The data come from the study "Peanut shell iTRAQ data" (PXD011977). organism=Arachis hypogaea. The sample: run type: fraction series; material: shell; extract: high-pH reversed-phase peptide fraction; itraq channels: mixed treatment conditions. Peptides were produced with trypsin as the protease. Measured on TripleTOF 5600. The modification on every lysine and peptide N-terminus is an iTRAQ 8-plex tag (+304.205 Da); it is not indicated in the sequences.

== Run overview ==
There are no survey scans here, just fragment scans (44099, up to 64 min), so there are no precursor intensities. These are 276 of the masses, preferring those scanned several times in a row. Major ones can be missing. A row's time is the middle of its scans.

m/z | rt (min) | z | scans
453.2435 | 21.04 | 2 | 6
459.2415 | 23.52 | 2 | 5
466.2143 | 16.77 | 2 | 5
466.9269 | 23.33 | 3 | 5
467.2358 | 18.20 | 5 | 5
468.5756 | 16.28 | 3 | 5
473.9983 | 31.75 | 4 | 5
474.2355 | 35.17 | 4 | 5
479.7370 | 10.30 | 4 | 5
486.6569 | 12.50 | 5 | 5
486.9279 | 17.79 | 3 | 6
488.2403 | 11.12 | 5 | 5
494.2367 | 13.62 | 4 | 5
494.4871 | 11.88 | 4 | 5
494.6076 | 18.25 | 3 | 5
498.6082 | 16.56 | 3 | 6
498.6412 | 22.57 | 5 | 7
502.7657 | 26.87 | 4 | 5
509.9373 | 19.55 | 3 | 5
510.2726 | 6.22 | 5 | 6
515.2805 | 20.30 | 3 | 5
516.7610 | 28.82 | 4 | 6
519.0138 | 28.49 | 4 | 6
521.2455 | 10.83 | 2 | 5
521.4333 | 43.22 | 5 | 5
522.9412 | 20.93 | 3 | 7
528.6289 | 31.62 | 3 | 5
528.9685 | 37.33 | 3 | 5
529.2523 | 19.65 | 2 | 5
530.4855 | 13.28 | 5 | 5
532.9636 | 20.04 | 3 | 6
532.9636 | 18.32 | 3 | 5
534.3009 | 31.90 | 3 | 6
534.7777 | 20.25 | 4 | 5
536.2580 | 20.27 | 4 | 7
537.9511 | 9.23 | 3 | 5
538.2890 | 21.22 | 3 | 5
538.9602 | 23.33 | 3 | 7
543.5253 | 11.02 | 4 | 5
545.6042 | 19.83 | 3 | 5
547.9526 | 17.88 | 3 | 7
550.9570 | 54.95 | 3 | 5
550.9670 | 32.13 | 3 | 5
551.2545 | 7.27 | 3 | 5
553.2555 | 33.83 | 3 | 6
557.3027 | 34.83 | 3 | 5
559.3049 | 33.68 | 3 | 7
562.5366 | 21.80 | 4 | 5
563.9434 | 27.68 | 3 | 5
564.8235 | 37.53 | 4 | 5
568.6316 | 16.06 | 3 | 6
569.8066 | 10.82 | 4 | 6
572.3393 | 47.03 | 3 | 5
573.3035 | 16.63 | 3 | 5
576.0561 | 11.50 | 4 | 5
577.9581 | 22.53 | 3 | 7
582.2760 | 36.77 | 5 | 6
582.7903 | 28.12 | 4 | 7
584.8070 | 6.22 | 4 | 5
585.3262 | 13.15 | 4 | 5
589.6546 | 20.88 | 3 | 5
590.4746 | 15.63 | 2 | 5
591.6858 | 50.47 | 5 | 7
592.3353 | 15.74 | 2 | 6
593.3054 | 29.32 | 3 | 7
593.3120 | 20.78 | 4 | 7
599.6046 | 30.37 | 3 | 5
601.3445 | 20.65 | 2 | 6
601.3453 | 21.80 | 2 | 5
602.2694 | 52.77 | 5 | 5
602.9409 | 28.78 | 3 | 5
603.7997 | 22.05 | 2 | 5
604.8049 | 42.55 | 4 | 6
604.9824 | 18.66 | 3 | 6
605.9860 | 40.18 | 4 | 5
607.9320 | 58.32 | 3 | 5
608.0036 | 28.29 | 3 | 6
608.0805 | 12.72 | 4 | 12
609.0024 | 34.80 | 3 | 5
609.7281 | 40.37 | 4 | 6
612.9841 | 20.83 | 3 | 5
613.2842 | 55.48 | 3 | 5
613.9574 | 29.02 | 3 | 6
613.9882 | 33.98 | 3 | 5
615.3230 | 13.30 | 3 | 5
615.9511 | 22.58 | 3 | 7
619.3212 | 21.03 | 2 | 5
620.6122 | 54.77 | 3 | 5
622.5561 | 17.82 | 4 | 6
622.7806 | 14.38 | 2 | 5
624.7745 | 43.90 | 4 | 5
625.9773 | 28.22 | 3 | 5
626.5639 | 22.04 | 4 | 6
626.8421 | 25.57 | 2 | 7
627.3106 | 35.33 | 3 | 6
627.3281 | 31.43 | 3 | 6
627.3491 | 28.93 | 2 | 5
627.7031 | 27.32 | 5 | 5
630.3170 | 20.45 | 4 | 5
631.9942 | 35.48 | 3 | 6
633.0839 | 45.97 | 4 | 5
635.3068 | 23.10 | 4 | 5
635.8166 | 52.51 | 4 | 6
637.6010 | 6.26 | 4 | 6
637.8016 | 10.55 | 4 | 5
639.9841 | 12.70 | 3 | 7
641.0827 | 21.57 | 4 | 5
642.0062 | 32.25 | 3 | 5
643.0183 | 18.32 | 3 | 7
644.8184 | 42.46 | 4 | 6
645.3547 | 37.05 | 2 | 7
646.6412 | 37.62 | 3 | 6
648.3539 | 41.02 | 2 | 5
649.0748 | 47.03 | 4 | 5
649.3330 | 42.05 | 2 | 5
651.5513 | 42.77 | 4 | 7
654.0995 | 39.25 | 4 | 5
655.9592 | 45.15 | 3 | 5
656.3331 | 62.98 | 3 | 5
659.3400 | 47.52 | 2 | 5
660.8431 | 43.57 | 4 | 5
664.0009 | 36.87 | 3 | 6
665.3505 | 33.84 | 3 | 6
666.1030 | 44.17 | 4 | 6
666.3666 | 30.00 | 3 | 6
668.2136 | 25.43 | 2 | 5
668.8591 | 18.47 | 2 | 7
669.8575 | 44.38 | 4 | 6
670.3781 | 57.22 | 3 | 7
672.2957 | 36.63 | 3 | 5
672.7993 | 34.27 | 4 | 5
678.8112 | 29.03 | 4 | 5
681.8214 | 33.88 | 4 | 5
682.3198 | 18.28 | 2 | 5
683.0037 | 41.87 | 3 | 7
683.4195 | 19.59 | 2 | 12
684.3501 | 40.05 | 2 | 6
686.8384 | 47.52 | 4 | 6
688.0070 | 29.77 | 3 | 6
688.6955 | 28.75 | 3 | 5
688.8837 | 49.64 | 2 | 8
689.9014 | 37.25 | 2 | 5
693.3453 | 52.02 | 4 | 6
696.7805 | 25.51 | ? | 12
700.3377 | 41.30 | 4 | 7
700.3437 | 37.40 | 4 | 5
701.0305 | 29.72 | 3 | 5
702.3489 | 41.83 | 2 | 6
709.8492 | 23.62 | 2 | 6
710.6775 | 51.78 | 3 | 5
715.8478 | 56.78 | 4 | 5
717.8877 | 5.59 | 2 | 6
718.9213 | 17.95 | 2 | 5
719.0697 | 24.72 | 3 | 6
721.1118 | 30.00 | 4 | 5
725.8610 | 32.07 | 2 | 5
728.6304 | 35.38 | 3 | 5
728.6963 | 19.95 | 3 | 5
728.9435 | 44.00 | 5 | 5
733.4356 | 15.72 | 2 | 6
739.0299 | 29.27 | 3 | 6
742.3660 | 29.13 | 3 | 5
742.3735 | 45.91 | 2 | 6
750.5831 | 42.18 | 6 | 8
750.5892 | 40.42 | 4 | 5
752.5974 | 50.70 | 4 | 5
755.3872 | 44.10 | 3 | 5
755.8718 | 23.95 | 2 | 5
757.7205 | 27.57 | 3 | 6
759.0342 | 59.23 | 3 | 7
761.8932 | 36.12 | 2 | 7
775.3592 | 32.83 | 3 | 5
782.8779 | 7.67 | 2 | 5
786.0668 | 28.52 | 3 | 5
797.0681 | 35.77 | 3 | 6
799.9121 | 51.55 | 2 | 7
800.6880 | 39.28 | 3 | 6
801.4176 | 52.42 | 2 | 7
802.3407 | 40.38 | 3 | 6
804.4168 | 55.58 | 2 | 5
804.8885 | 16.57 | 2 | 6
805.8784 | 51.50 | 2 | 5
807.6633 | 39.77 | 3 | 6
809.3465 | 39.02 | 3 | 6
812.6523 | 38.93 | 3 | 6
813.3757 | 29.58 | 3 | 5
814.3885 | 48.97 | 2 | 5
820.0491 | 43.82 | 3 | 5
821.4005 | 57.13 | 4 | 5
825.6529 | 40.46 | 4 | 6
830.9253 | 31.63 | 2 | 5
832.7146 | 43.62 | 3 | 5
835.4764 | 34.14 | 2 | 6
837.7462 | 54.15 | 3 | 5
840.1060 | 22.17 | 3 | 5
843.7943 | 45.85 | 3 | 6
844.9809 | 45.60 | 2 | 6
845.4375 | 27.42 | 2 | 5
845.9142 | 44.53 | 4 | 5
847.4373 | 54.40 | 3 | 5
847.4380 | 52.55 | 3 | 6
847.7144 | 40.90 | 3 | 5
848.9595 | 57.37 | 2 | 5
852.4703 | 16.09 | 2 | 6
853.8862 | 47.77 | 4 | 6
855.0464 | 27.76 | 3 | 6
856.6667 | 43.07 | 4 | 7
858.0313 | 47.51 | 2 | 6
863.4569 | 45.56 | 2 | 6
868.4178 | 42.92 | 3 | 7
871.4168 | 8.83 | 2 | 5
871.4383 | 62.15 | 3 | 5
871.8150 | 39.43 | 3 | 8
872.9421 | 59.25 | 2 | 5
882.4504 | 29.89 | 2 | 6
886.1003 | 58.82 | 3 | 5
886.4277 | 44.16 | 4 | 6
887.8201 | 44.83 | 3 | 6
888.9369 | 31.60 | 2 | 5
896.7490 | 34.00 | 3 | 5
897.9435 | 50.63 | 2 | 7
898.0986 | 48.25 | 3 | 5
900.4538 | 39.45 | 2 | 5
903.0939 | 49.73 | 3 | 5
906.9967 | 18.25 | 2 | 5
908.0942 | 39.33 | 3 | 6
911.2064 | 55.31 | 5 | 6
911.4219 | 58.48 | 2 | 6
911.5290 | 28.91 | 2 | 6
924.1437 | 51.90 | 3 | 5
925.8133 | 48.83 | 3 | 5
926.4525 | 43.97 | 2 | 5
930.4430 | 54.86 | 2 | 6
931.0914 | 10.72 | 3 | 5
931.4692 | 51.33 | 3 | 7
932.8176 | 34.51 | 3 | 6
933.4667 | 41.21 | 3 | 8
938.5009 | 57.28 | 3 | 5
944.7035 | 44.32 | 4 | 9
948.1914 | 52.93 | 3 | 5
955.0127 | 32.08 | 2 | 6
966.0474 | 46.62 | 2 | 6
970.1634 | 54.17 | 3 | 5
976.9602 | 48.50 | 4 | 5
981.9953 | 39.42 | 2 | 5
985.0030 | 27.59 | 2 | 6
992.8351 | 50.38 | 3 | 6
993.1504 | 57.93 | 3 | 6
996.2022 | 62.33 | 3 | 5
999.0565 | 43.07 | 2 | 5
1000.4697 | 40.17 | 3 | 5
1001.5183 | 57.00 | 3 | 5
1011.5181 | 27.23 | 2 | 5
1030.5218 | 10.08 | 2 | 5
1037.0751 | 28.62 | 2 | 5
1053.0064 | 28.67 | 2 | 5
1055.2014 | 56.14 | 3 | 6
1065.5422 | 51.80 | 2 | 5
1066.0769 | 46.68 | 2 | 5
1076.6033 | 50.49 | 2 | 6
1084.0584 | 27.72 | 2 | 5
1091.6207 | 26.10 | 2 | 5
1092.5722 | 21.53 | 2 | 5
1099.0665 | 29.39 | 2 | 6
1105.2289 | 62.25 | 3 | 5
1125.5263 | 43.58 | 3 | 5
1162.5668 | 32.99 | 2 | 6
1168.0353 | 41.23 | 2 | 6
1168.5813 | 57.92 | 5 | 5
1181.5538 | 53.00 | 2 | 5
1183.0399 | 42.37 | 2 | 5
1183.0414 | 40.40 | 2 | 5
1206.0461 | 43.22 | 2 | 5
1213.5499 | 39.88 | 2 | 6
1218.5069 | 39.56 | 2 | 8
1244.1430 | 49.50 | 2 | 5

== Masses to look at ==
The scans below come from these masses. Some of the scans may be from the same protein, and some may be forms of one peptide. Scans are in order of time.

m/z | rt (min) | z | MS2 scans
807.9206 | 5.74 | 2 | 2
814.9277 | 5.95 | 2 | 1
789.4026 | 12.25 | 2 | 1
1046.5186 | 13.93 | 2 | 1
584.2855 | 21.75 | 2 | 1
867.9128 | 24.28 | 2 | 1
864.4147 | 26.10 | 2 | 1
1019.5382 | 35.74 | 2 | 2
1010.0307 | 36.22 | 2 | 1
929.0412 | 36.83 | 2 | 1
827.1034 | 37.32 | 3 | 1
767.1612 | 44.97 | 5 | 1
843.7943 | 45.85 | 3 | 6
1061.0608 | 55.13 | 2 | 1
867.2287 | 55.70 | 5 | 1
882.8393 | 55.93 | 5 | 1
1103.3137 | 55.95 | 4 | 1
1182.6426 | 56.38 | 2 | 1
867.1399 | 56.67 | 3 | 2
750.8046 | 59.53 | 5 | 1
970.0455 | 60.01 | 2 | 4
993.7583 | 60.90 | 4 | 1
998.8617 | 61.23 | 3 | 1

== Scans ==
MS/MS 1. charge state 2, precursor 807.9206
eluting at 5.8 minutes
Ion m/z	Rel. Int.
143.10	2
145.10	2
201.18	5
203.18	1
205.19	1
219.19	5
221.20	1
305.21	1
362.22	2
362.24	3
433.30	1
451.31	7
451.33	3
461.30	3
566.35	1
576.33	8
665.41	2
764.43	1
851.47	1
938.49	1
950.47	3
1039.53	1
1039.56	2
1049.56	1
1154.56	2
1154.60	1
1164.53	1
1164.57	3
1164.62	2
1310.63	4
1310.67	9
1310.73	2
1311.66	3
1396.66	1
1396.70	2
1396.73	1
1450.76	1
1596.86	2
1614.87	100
Peak labels: 451.31 -> y1, 566.35 -> y2, 665.41 -> y3, 851.47 -> y5, 938.49 -> y6, 1039.56 -> y7, 1154.60 -> y8, 362.24 -> b1, 461.30 -> b2, 576.33 -> b3, 950.47 -> b7, 1049.56 -> b8, 1164.57 -> b9, 433.30 -> a2, 305.21 -> tag ion
Call: GVDTSGEVDK
How sure: high, 99%

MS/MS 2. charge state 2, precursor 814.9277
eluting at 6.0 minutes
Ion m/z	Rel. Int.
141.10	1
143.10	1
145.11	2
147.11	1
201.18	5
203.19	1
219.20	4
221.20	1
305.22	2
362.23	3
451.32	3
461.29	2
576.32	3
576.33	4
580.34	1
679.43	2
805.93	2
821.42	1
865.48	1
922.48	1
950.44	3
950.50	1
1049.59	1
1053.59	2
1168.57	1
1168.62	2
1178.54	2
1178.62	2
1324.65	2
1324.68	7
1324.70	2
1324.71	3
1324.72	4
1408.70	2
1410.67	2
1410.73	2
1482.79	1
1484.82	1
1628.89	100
Peak labels: 451.32 -> y1, 679.43 -> y3, 865.48 -> y5, 1053.59 -> y7, 1168.62 -> y8, 362.23 -> b1, 576.33 -> b3, 821.42 -> b6, 805.93 -> prec-H2O^2, 1628.89 -> prec
Call: GVDTSGEVEK
How sure: fairly high, 90%

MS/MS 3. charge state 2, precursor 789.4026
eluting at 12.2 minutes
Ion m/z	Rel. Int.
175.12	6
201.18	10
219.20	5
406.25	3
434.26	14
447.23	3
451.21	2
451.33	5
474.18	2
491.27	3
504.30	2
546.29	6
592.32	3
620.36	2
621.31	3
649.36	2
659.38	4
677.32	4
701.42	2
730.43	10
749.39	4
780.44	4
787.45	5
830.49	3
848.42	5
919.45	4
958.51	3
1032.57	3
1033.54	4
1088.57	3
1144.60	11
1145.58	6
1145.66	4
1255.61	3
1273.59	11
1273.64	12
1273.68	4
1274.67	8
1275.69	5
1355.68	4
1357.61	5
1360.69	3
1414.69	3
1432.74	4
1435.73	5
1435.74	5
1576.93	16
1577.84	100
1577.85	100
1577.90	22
Peak labels: 175.12 -> y1, 447.23 -> y4, 546.29 -> y5, 659.38 -> y6, 730.43 -> y7, 1144.60 -> y11, 434.26 -> b1, 491.27 -> b2, 848.42 -> b5, 1032.57 -> b7, 406.25 -> y8-H2O^2, 592.32 -> a3, 780.44 -> prec-H2O^2, 1577.84 -> prec
Call: EGEEVALVQSGR
How sure: high, 99%

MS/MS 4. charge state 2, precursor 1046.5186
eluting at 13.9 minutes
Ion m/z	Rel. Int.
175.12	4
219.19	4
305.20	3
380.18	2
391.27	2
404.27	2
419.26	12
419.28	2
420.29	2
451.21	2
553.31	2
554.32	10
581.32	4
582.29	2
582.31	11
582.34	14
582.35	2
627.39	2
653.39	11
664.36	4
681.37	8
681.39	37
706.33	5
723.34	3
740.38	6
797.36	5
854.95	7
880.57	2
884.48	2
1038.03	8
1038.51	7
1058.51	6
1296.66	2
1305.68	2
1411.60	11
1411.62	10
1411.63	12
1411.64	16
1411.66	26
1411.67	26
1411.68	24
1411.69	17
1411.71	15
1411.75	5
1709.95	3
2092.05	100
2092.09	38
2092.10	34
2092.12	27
Peak labels: 175.12 -> y1, 740.38 -> y7, 1058.51 -> y10, 1411.68 -> y13, 419.26 -> b1, 681.39 -> b3, 723.34 -> y7-NH3, 664.36 -> b3-NH3, 391.27 -> a1, 554.32 -> a2, 653.39 -> a3, 1038.03 -> prec-NH3^2, 2092.05 -> prec
Call: NYVPQQNFGPPGQGER
How sure: fairly high, 90%

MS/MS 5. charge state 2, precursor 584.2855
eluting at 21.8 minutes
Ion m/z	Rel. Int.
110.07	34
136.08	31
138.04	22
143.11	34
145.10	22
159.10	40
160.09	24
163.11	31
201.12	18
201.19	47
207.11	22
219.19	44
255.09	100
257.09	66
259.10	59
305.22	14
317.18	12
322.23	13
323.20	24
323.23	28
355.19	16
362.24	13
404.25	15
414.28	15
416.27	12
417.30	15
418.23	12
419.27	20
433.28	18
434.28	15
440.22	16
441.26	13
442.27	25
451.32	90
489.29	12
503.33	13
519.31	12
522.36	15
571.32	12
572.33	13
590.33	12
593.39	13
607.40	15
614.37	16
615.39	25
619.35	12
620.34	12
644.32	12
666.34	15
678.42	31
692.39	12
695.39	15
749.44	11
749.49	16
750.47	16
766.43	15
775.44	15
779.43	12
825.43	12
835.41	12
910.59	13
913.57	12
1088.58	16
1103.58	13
Peak labels: no assignments
Call: unknown

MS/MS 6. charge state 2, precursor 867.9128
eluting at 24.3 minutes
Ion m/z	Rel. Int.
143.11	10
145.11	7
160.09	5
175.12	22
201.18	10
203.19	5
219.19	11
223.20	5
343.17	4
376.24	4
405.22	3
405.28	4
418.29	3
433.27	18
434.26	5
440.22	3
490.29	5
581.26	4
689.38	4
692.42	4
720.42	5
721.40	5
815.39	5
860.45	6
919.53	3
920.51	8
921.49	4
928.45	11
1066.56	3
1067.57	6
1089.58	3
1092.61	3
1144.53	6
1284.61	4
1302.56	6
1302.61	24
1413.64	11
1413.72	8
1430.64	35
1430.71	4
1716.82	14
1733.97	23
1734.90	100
Peak labels: 581.26 -> y5, 928.45 -> y8, 1144.53 -> y10, 1302.61 -> y12, 433.27 -> b1, 490.29 -> b2, 920.51 -> b6, 1067.57 -> b7, 1284.61 -> y12-H2O, 405.28 -> a1
Call: QGTSELFSGSFDR
How sure: high, 99%

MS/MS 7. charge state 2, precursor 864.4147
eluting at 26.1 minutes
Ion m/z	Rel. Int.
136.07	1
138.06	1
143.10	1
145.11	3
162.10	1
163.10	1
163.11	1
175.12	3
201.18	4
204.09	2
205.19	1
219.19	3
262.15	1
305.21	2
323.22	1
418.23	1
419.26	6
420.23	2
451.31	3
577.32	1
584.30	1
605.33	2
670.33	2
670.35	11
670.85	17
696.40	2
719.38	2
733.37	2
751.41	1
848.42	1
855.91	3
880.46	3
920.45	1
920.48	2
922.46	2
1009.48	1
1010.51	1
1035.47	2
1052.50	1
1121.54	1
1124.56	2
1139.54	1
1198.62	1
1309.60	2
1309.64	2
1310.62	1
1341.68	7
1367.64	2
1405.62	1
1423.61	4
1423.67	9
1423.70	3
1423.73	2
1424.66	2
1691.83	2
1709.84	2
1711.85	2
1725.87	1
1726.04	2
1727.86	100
Peak labels: 175.12 -> y1, 262.15 -> y2, 733.37 -> y7, 880.46 -> y8, 1009.48 -> y9, 1309.60 -> y11, 419.26 -> b1, 605.33 -> b2, 719.38 -> b3, 848.42 -> b4, 1052.50 -> b6, 1139.54 -> b7, 1367.64 -> b9, 1035.47 -> b6-NH3, 1121.54 -> b7-H2O, 855.91 -> prec-NH3^2, 1727.86 -> prec, 305.21 -> tag ion
Call: NWNEFGSEVVSR
How sure: fairly high, 90%

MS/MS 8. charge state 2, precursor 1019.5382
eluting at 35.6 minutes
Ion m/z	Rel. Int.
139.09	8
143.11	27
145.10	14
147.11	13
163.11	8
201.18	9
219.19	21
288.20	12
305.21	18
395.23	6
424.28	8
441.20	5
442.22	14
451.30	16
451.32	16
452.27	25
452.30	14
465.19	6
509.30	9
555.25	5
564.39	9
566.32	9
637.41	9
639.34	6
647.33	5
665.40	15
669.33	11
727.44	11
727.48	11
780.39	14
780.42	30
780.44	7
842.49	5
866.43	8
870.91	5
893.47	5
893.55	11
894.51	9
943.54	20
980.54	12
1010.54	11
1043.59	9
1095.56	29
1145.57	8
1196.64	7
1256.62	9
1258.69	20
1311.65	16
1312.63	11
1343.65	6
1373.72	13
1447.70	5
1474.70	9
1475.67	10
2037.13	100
Peak labels: 451.32 -> y1, 564.39 -> y2, 727.48 -> y3, 842.49 -> y4, 943.54 -> y5, 1258.69 -> y8, 1373.72 -> y9, 509.30 -> b2, 566.32 -> b3, 665.40 -> b4, 780.42 -> b5, 980.54 -> b7, 1095.56 -> b8, 1311.65 -> b10, 1474.70 -> b11, 424.28 -> a1, 1010.54 -> prec-H2O^2, 305.21 -> tag ion
Call: FGGVDLSDTDYLK
How sure: high, 99%

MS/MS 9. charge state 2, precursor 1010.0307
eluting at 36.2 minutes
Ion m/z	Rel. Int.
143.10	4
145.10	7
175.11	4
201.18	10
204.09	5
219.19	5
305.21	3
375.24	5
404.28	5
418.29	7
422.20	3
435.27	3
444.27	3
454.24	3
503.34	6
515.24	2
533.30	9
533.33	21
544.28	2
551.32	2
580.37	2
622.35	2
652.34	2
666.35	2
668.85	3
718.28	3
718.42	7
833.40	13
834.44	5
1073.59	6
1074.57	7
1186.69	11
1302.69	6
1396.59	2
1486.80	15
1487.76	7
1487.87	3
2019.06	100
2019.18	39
Peak labels: 375.24 -> y3, 718.42 -> y6, 1073.59 -> y9, 1186.69 -> y10, 1486.80 -> y13, 418.29 -> b1, 533.33 -> b2, 1074.57 -> b7
Call: IDGQDIQQVTLESLR
How sure: high, 99%

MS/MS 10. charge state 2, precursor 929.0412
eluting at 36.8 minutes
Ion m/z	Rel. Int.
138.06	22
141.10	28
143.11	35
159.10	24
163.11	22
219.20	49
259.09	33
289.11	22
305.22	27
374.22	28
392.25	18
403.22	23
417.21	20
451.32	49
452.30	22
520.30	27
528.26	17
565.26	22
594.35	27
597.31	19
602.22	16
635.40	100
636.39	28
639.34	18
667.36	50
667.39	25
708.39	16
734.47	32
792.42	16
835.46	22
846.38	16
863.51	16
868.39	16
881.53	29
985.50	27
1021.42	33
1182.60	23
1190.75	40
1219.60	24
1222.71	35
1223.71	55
Peak labels: 451.32 -> y1, 635.40 -> y3, 734.47 -> y4, 881.53 -> y5, 1190.75 -> y8, 392.25 -> b1, 520.30 -> b2, 667.36 -> b3, 863.51 -> b5, 1222.71 -> b8
Call: SQFPVLFVPSK
How sure: high, 99%

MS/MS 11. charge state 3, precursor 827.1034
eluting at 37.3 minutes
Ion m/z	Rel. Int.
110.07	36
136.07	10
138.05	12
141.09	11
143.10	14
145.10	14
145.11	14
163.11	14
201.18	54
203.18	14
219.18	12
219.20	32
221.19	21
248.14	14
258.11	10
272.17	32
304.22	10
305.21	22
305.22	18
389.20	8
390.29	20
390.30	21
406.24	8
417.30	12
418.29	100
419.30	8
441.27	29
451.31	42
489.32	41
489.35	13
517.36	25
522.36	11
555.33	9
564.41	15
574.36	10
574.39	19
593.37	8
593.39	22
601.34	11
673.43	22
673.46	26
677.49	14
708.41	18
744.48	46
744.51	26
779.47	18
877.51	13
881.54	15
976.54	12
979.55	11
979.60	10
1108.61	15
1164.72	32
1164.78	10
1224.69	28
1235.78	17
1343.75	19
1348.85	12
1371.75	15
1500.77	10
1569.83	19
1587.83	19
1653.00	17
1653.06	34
Peak labels: 451.31 -> y1, 522.36 -> y2, 593.39 -> y3, 708.41 -> y4, 979.55 -> y7, 1108.61 -> y8, 418.29 -> b1, 517.36 -> b2, 574.39 -> b3, 673.46 -> b4, 744.48 -> b5, 881.54 -> b6, 441.27 -> b6^2, 555.33 -> b8^2, 1224.69 -> b9, 1371.75 -> b10, 1500.77 -> b11, 1587.83 -> b12, 1569.83 -> b12-H2O, 390.30 -> a1, 1343.75 -> a10
Call: IVGVAHVEDFESIADAAK
How sure: high, 99%

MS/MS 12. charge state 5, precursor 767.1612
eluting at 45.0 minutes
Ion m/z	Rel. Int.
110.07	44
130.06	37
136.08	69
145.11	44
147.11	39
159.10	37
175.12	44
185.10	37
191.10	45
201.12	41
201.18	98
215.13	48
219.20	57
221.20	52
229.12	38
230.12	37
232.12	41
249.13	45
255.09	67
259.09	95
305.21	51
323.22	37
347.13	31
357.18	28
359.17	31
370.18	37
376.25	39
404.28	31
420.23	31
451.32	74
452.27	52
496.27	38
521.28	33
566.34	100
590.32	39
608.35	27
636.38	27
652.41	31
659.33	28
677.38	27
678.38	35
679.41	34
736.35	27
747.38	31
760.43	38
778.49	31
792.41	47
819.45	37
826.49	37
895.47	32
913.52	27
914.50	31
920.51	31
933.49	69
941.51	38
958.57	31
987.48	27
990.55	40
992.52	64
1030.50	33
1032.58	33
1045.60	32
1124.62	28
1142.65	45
Peak labels: no assignments
Call: none found

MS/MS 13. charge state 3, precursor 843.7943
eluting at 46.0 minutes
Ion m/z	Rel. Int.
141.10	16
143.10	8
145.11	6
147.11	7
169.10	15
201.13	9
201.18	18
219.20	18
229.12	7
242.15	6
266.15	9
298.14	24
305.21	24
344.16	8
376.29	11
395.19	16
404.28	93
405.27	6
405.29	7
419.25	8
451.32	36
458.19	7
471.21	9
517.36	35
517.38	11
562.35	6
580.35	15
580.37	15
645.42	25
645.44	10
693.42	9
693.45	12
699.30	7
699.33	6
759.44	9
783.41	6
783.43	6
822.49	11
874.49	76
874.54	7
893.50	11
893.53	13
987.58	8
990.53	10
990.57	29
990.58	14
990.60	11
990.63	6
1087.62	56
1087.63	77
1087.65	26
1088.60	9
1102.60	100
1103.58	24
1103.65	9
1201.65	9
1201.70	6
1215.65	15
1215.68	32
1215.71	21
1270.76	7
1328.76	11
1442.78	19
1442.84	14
Peak labels: 451.32 -> y1, 580.37 -> y2, 693.45 -> y3, 822.49 -> y4, 893.53 -> y5, 990.58 -> y6, 1087.63 -> y7, 1201.65 -> y8, 404.28 -> b1, 517.36 -> b2, 645.42 -> b3, 874.49 -> b5, 987.58 -> b6, 1102.60 -> b7, 1215.68 -> b8, 1328.76 -> b9, 562.35 -> y2-H2O, 376.29 -> a1, 266.15 -> internal PPA, 458.19 -> internal NDID, 471.21 -> internal LQND, 305.21 -> tag ion
Call: VLQNDIDLLNPPAELEK
How sure: high, 99%

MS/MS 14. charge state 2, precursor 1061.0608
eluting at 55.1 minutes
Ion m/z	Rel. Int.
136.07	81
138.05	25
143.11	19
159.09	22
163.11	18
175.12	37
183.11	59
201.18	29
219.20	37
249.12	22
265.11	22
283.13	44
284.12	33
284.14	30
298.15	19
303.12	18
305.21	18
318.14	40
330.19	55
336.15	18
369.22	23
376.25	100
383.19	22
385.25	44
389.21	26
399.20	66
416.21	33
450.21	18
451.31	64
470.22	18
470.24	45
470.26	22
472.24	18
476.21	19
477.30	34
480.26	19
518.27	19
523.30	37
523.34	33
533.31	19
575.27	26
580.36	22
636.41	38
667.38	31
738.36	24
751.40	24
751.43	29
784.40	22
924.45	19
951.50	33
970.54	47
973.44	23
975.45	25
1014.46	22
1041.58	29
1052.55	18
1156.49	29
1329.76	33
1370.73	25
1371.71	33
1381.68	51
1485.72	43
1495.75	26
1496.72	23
Peak labels: 175.12 -> y1, 385.25 -> y3, 970.54 -> y8, 1041.58 -> y9, 1370.73 -> y12, 1485.72 -> y13, 376.25 -> b1, 636.41 -> b3, 751.43 -> b4, 951.50 -> b6, 1381.68 -> b10, 1052.55 -> prec-NH3^2, 305.21 -> tag ion
Call: AFIDAEEATELLEPLR
How sure: high, 99%

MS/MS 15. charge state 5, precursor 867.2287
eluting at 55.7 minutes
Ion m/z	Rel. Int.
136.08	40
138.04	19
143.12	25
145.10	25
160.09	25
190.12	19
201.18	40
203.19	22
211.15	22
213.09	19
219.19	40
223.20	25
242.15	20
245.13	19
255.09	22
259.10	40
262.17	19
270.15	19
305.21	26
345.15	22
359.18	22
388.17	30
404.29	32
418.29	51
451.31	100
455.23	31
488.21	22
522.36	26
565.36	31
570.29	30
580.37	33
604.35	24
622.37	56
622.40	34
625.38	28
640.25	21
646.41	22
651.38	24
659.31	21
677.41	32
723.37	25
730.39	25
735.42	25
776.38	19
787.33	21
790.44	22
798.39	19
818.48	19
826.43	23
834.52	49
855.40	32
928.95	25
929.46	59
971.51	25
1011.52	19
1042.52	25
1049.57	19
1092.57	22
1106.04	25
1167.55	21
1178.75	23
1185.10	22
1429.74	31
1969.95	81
Peak labels: 451.31 -> y1, 565.36 -> y2, 622.37 -> y3, 834.52 -> y5, 855.40 -> b11^2, 928.95 -> b12^2, 1969.95 -> b13, 1106.04 -> b15^2, 1185.10 -> b17^2, 640.25 -> internal PSDPEN
Call: SFDNLNNWREEFLIQASPSDPENFPFVVIGNK
How sure: fairly high, 90%

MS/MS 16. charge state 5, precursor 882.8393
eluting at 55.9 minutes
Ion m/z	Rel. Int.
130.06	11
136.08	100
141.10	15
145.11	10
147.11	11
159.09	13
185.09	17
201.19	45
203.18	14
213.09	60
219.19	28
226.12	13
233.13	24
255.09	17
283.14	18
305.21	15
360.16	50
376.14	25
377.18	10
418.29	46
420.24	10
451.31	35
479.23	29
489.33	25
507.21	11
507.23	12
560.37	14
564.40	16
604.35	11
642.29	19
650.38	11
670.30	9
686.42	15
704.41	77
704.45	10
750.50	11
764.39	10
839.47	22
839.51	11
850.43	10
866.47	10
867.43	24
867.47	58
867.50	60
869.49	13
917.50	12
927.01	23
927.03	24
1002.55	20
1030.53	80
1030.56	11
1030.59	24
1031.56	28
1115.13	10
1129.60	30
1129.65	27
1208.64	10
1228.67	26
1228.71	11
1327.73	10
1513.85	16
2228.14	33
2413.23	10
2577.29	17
Peak labels: 451.31 -> y1, 564.40 -> y2, 750.50 -> y3, 1513.85 -> y10, 927.01 -> y13^2, 2228.14 -> y16, 2577.29 -> y19, 418.29 -> b1, 489.33 -> b2, 560.37 -> b3, 704.41 -> b5, 867.50 -> b6, 1030.56 -> b7, 1129.60 -> b8, 1228.67 -> b9, 1327.73 -> b10, 1129.65 -> y7-NH3, 869.49 -> y12-H2O^2, 686.42 -> b5-H2O, 1002.55 -> a7, 376.14 -> internal PYD, 136.08 -> imm. Y, 159.09 -> imm. W, 305.21 -> tag ion
Call: IAASGYYVVVPDFFYGEPYDPQNPNRPIGEWLK
How sure: high, 99%

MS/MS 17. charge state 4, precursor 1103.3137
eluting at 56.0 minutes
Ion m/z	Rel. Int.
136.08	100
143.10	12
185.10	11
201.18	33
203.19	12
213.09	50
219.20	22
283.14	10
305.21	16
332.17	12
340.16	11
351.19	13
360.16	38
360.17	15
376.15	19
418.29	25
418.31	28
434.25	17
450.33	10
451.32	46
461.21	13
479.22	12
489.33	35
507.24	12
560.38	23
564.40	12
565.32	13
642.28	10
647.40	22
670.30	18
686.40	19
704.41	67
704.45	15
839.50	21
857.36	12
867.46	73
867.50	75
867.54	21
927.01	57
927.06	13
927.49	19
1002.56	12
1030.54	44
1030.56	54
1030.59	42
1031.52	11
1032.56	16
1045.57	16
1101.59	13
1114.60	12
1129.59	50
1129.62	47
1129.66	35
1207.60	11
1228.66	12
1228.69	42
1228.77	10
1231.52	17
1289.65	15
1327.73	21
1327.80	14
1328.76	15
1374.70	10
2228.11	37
The same neutral mass as scan 16, at another charge and at about the same time. The peaks in common include that scan's b6, b7, b8, b9, b10, y1, y2 and y13^2.
Peak labels: 451.32 -> y1, 564.40 -> y2, 927.01 -> y13^2, 1114.60 -> y16^2, 1207.60 -> y18^2, 418.29 -> b1, 489.33 -> b2, 560.38 -> b3, 647.40 -> b4, 704.41 -> b5, 867.50 -> b6, 1030.54 -> b7, 1129.62 -> b8, 1228.69 -> b9, 1327.73 -> b10, 1129.66 -> y7-NH3, 565.32 -> y7-NH3^2, 686.40 -> b5-H2O, 213.09 -> internal PD, 340.16 -> internal PQN, 136.08 -> imm. Y, 305.21 -> tag ion
Call: IAASGYYVVVPDFFYGEPYDPQNPNRPIGEWLK
How sure: fairly high, 90%

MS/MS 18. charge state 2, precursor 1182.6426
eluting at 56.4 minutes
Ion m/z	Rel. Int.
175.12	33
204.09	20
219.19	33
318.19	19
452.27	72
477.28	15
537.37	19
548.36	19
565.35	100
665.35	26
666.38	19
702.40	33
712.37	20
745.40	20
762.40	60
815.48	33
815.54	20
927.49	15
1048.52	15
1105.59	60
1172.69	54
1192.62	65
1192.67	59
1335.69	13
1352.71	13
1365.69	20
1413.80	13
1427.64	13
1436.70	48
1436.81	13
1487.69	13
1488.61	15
Peak labels: 665.35 -> y5, 762.40 -> y6, 1105.59 -> y9, 1192.62 -> y10, 452.27 -> b1
Call: FLHIIEDSPVFPVIYDR
How sure: fairly high, 90%

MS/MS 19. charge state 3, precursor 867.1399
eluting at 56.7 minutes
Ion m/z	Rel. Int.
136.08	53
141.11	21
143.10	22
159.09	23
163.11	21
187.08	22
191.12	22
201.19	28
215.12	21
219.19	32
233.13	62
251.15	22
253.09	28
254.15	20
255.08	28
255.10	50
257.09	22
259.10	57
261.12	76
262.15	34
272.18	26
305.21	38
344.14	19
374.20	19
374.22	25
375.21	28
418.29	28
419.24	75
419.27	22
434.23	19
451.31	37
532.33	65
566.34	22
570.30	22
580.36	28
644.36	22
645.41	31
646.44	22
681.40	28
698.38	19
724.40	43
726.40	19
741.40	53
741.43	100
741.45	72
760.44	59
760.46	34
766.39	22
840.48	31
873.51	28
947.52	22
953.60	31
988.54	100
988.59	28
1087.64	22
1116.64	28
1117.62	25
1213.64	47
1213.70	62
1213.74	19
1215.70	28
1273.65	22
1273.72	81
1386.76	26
Peak labels: 262.15 -> y2, 434.23 -> y4, 741.43 -> y7, 840.48 -> y8, 1116.64 -> y10, 1213.70 -> y11, 532.33 -> b2, 645.41 -> b3, 760.46 -> b4, 988.54 -> b6, 1087.64 -> b7, 1386.76 -> b10, 724.40 -> y7-NH3, 136.08 -> imm. Y
Call: NLIDLDVADLPYIVPPIATSR
How sure: fairly high, 90%

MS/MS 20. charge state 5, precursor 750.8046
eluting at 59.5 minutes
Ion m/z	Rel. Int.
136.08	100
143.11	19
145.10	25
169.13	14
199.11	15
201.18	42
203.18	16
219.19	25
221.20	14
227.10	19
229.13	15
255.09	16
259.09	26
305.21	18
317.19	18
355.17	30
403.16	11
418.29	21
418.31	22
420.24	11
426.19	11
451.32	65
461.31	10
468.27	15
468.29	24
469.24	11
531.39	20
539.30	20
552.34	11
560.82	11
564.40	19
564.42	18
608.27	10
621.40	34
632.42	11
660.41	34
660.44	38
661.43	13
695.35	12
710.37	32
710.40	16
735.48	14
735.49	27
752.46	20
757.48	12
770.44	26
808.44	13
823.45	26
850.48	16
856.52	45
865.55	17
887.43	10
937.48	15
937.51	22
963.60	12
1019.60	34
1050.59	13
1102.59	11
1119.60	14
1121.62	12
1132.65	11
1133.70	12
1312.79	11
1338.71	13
Peak labels: no assignments
Call: unknown

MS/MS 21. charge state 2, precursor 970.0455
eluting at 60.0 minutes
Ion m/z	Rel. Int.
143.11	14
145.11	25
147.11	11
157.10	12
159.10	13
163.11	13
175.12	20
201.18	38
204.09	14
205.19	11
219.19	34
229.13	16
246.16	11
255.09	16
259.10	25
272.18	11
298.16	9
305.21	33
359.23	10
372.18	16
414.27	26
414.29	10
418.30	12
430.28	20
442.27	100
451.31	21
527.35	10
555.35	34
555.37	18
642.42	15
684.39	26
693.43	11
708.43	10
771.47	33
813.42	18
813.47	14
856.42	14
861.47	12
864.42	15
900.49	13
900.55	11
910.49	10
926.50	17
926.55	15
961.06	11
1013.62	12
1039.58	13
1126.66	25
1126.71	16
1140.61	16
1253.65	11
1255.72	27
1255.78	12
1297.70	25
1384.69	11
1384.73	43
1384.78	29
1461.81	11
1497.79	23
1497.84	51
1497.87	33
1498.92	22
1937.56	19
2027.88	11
Peak labels: 175.12 -> y1, 359.23 -> y3, 430.28 -> y4, 642.42 -> y6, 771.47 -> y7, 900.49 -> y8, 1126.66 -> y10, 1255.72 -> y11, 1384.78 -> y12, 1497.84 -> y13, 442.27 -> b1, 555.35 -> b2, 684.39 -> b3, 813.42 -> b4, 926.50 -> b5, 1039.58 -> b6, 1297.70 -> b8, 229.13 -> y2-NH3, 414.27 -> a1, 527.35 -> a2, 961.06 -> prec-H2O^2
Call: HLEELLEELVAIAR
How sure: high, 99%

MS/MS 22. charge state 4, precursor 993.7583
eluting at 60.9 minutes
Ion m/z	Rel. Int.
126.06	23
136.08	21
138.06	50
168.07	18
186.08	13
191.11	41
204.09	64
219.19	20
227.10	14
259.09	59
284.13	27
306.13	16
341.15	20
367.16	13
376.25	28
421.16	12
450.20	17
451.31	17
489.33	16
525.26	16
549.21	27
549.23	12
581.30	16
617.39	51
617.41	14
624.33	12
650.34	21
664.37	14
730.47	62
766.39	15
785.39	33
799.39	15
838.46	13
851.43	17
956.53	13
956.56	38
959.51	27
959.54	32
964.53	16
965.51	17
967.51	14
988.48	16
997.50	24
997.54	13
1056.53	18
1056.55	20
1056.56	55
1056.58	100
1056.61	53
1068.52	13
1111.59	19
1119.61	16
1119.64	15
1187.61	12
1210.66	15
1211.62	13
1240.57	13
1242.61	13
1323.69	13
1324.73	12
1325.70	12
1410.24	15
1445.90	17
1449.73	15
Peak labels: 650.34 -> y6, 959.54 -> y9, 1056.58 -> y10, 376.25 -> b1, 489.33 -> b2, 617.39 -> b3, 730.47 -> b4, 956.56 -> b6, 1119.64 -> b7, 1111.59 -> y20-H2O^2, 1325.70 -> b21-H2O^2, 1449.73 -> b23-H2O^2, 341.15 -> internal PDQ, 136.08 -> imm. Y
Call: ALQLPEYPDQSSVDQVLHTLETFPPIVFAGEAR
How sure: fairly high, 90%

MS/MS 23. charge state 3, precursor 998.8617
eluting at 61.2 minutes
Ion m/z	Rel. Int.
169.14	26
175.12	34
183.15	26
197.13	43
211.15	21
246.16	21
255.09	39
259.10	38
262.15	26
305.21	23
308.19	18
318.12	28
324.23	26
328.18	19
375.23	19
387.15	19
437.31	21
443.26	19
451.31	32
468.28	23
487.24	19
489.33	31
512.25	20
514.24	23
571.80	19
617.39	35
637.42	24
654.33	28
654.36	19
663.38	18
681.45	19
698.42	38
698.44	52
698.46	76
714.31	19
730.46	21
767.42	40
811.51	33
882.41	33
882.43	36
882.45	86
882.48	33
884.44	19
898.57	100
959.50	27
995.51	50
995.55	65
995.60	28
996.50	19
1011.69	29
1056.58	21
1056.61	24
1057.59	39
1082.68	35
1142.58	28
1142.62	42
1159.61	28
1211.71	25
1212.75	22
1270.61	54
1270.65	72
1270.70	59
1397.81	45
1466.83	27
Peak labels: 175.12 -> y1, 262.15 -> y2, 375.23 -> y3, 698.46 -> y6, 898.57 -> y8, 1082.68 -> y10, 1397.81 -> y13, 468.28 -> b1, 654.33 -> b3, 767.42 -> b4, 882.45 -> b5, 995.55 -> b6, 1142.62 -> b7, 1270.65 -> b8, 324.23 -> internal IPL, 305.21 -> tag ion
Call: YGELDLFQPVMGEEALSIPLLISR
How sure: high, 99%

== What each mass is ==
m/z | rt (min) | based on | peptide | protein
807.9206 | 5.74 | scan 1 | GVDTSGEVDK | a variant or close relative of Tyrosinase copper-binding domain-containing protein (A0A444ZWV1)
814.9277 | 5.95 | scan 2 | GVDTSGEVEK | Tyrosinase copper-binding domain-containing protein (A0A444ZWV1)
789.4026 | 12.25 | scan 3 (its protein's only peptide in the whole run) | EGEEVALVQSGR | Pyruvate kinase (A0A6B9VHT6) (rests on one peptide)
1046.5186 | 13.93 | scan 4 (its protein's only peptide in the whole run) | NYVPQQNFGPPGQGER | MORF/ORRM1/DAG-like MORF domain-containing protein (A0A445DK94) (rests on one peptide)
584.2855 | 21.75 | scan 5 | unassigned | -
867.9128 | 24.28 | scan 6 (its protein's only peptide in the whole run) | QGTSELFSGSFDR | Uncharacterized protein (A0A445DJ09) (rests on one peptide)
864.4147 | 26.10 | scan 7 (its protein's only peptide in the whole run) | NWNEFGSEVVSR | Glycosyltransferase (A0A444WTJ1) (rests on one peptide)
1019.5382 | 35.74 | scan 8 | FGGVDLSDTDYLK | Tyrosinase copper-binding domain-containing protein (A0A444ZWV1)
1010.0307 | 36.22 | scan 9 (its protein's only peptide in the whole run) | IDGQDIQQVTLESLR | ABC transporter B family member (A0A445C7V5) (rests on one peptide)
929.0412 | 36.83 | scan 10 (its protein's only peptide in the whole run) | SQFPVLFVPSK | Protein SSUH2 homolog (A0A444ZN52) (rests on one peptide)
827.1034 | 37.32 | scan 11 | IVGVAHVEDFESIADAAK | S-methyl-5-thioribose kinase (A0A444XWE9)
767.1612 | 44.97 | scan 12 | unassigned | -
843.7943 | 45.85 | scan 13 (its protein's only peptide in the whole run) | VLQNDIDLLNPPAELEK | 40S ribosomal protein S27 (A0A445BWT3) (rests on one peptide)
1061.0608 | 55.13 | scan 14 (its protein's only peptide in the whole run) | AFIDAEEATELLEPLR | WPP domain-containing protein (A0A445AG80) (rests on one peptide)
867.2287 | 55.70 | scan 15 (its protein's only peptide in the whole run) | SFDNLNNWREEFLIQASPSDPENFPFVVIGNK | Ras-related protein Rab7 (M1FT17) (rests on one peptide)
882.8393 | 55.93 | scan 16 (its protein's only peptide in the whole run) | IAASGYYVVVPDFFYGEPYDPQNPNRPIGEWLK | Dienelactone hydrolase domain-containing protein (A0A445ELA9) (rests on one peptide)
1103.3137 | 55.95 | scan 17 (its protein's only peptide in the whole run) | IAASGYYVVVPDFFYGEPYDPQNPNRPIGEWLK | Dienelactone hydrolase domain-containing protein (A0A445ELA9) (rests on one peptide)
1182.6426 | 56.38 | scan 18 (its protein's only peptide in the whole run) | FLHIIEDSPVFPVIYDR | phenylalanine--tRNA ligase (A0A445EJS6) (rests on one peptide)
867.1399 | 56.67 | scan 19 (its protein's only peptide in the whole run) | NLIDLDVADLPYIVPPIATSR | Uncharacterized protein (A0A445CRU3) (rests on one peptide)
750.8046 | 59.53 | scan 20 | unassigned | -
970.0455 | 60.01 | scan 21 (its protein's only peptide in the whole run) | HLEELLEELVAIAR | 3-deoxy-8-phosphooctulonate synthase (A0A445DCB5) (rests on one peptide)
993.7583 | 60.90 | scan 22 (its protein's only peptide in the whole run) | ALQLPEYPDQSSVDQVLHTLETFPPIVFAGEAR | Phospho-2-dehydro-3-deoxyheptonate aldolase (A0A445BAL3) (rests on one peptide)
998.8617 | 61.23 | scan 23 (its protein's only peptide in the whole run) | YGELDLFQPVMGEEALSIPLLISR | Amine oxidase domain-containing protein (A0A444YEQ4) (rests on one peptide)

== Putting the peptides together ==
- Scans 1, 2 and 8: 3 peptides of Tyrosinase copper-binding domain-containing protein (Ahy_B03g063277, A0A444ZWV1) or of its close relatives.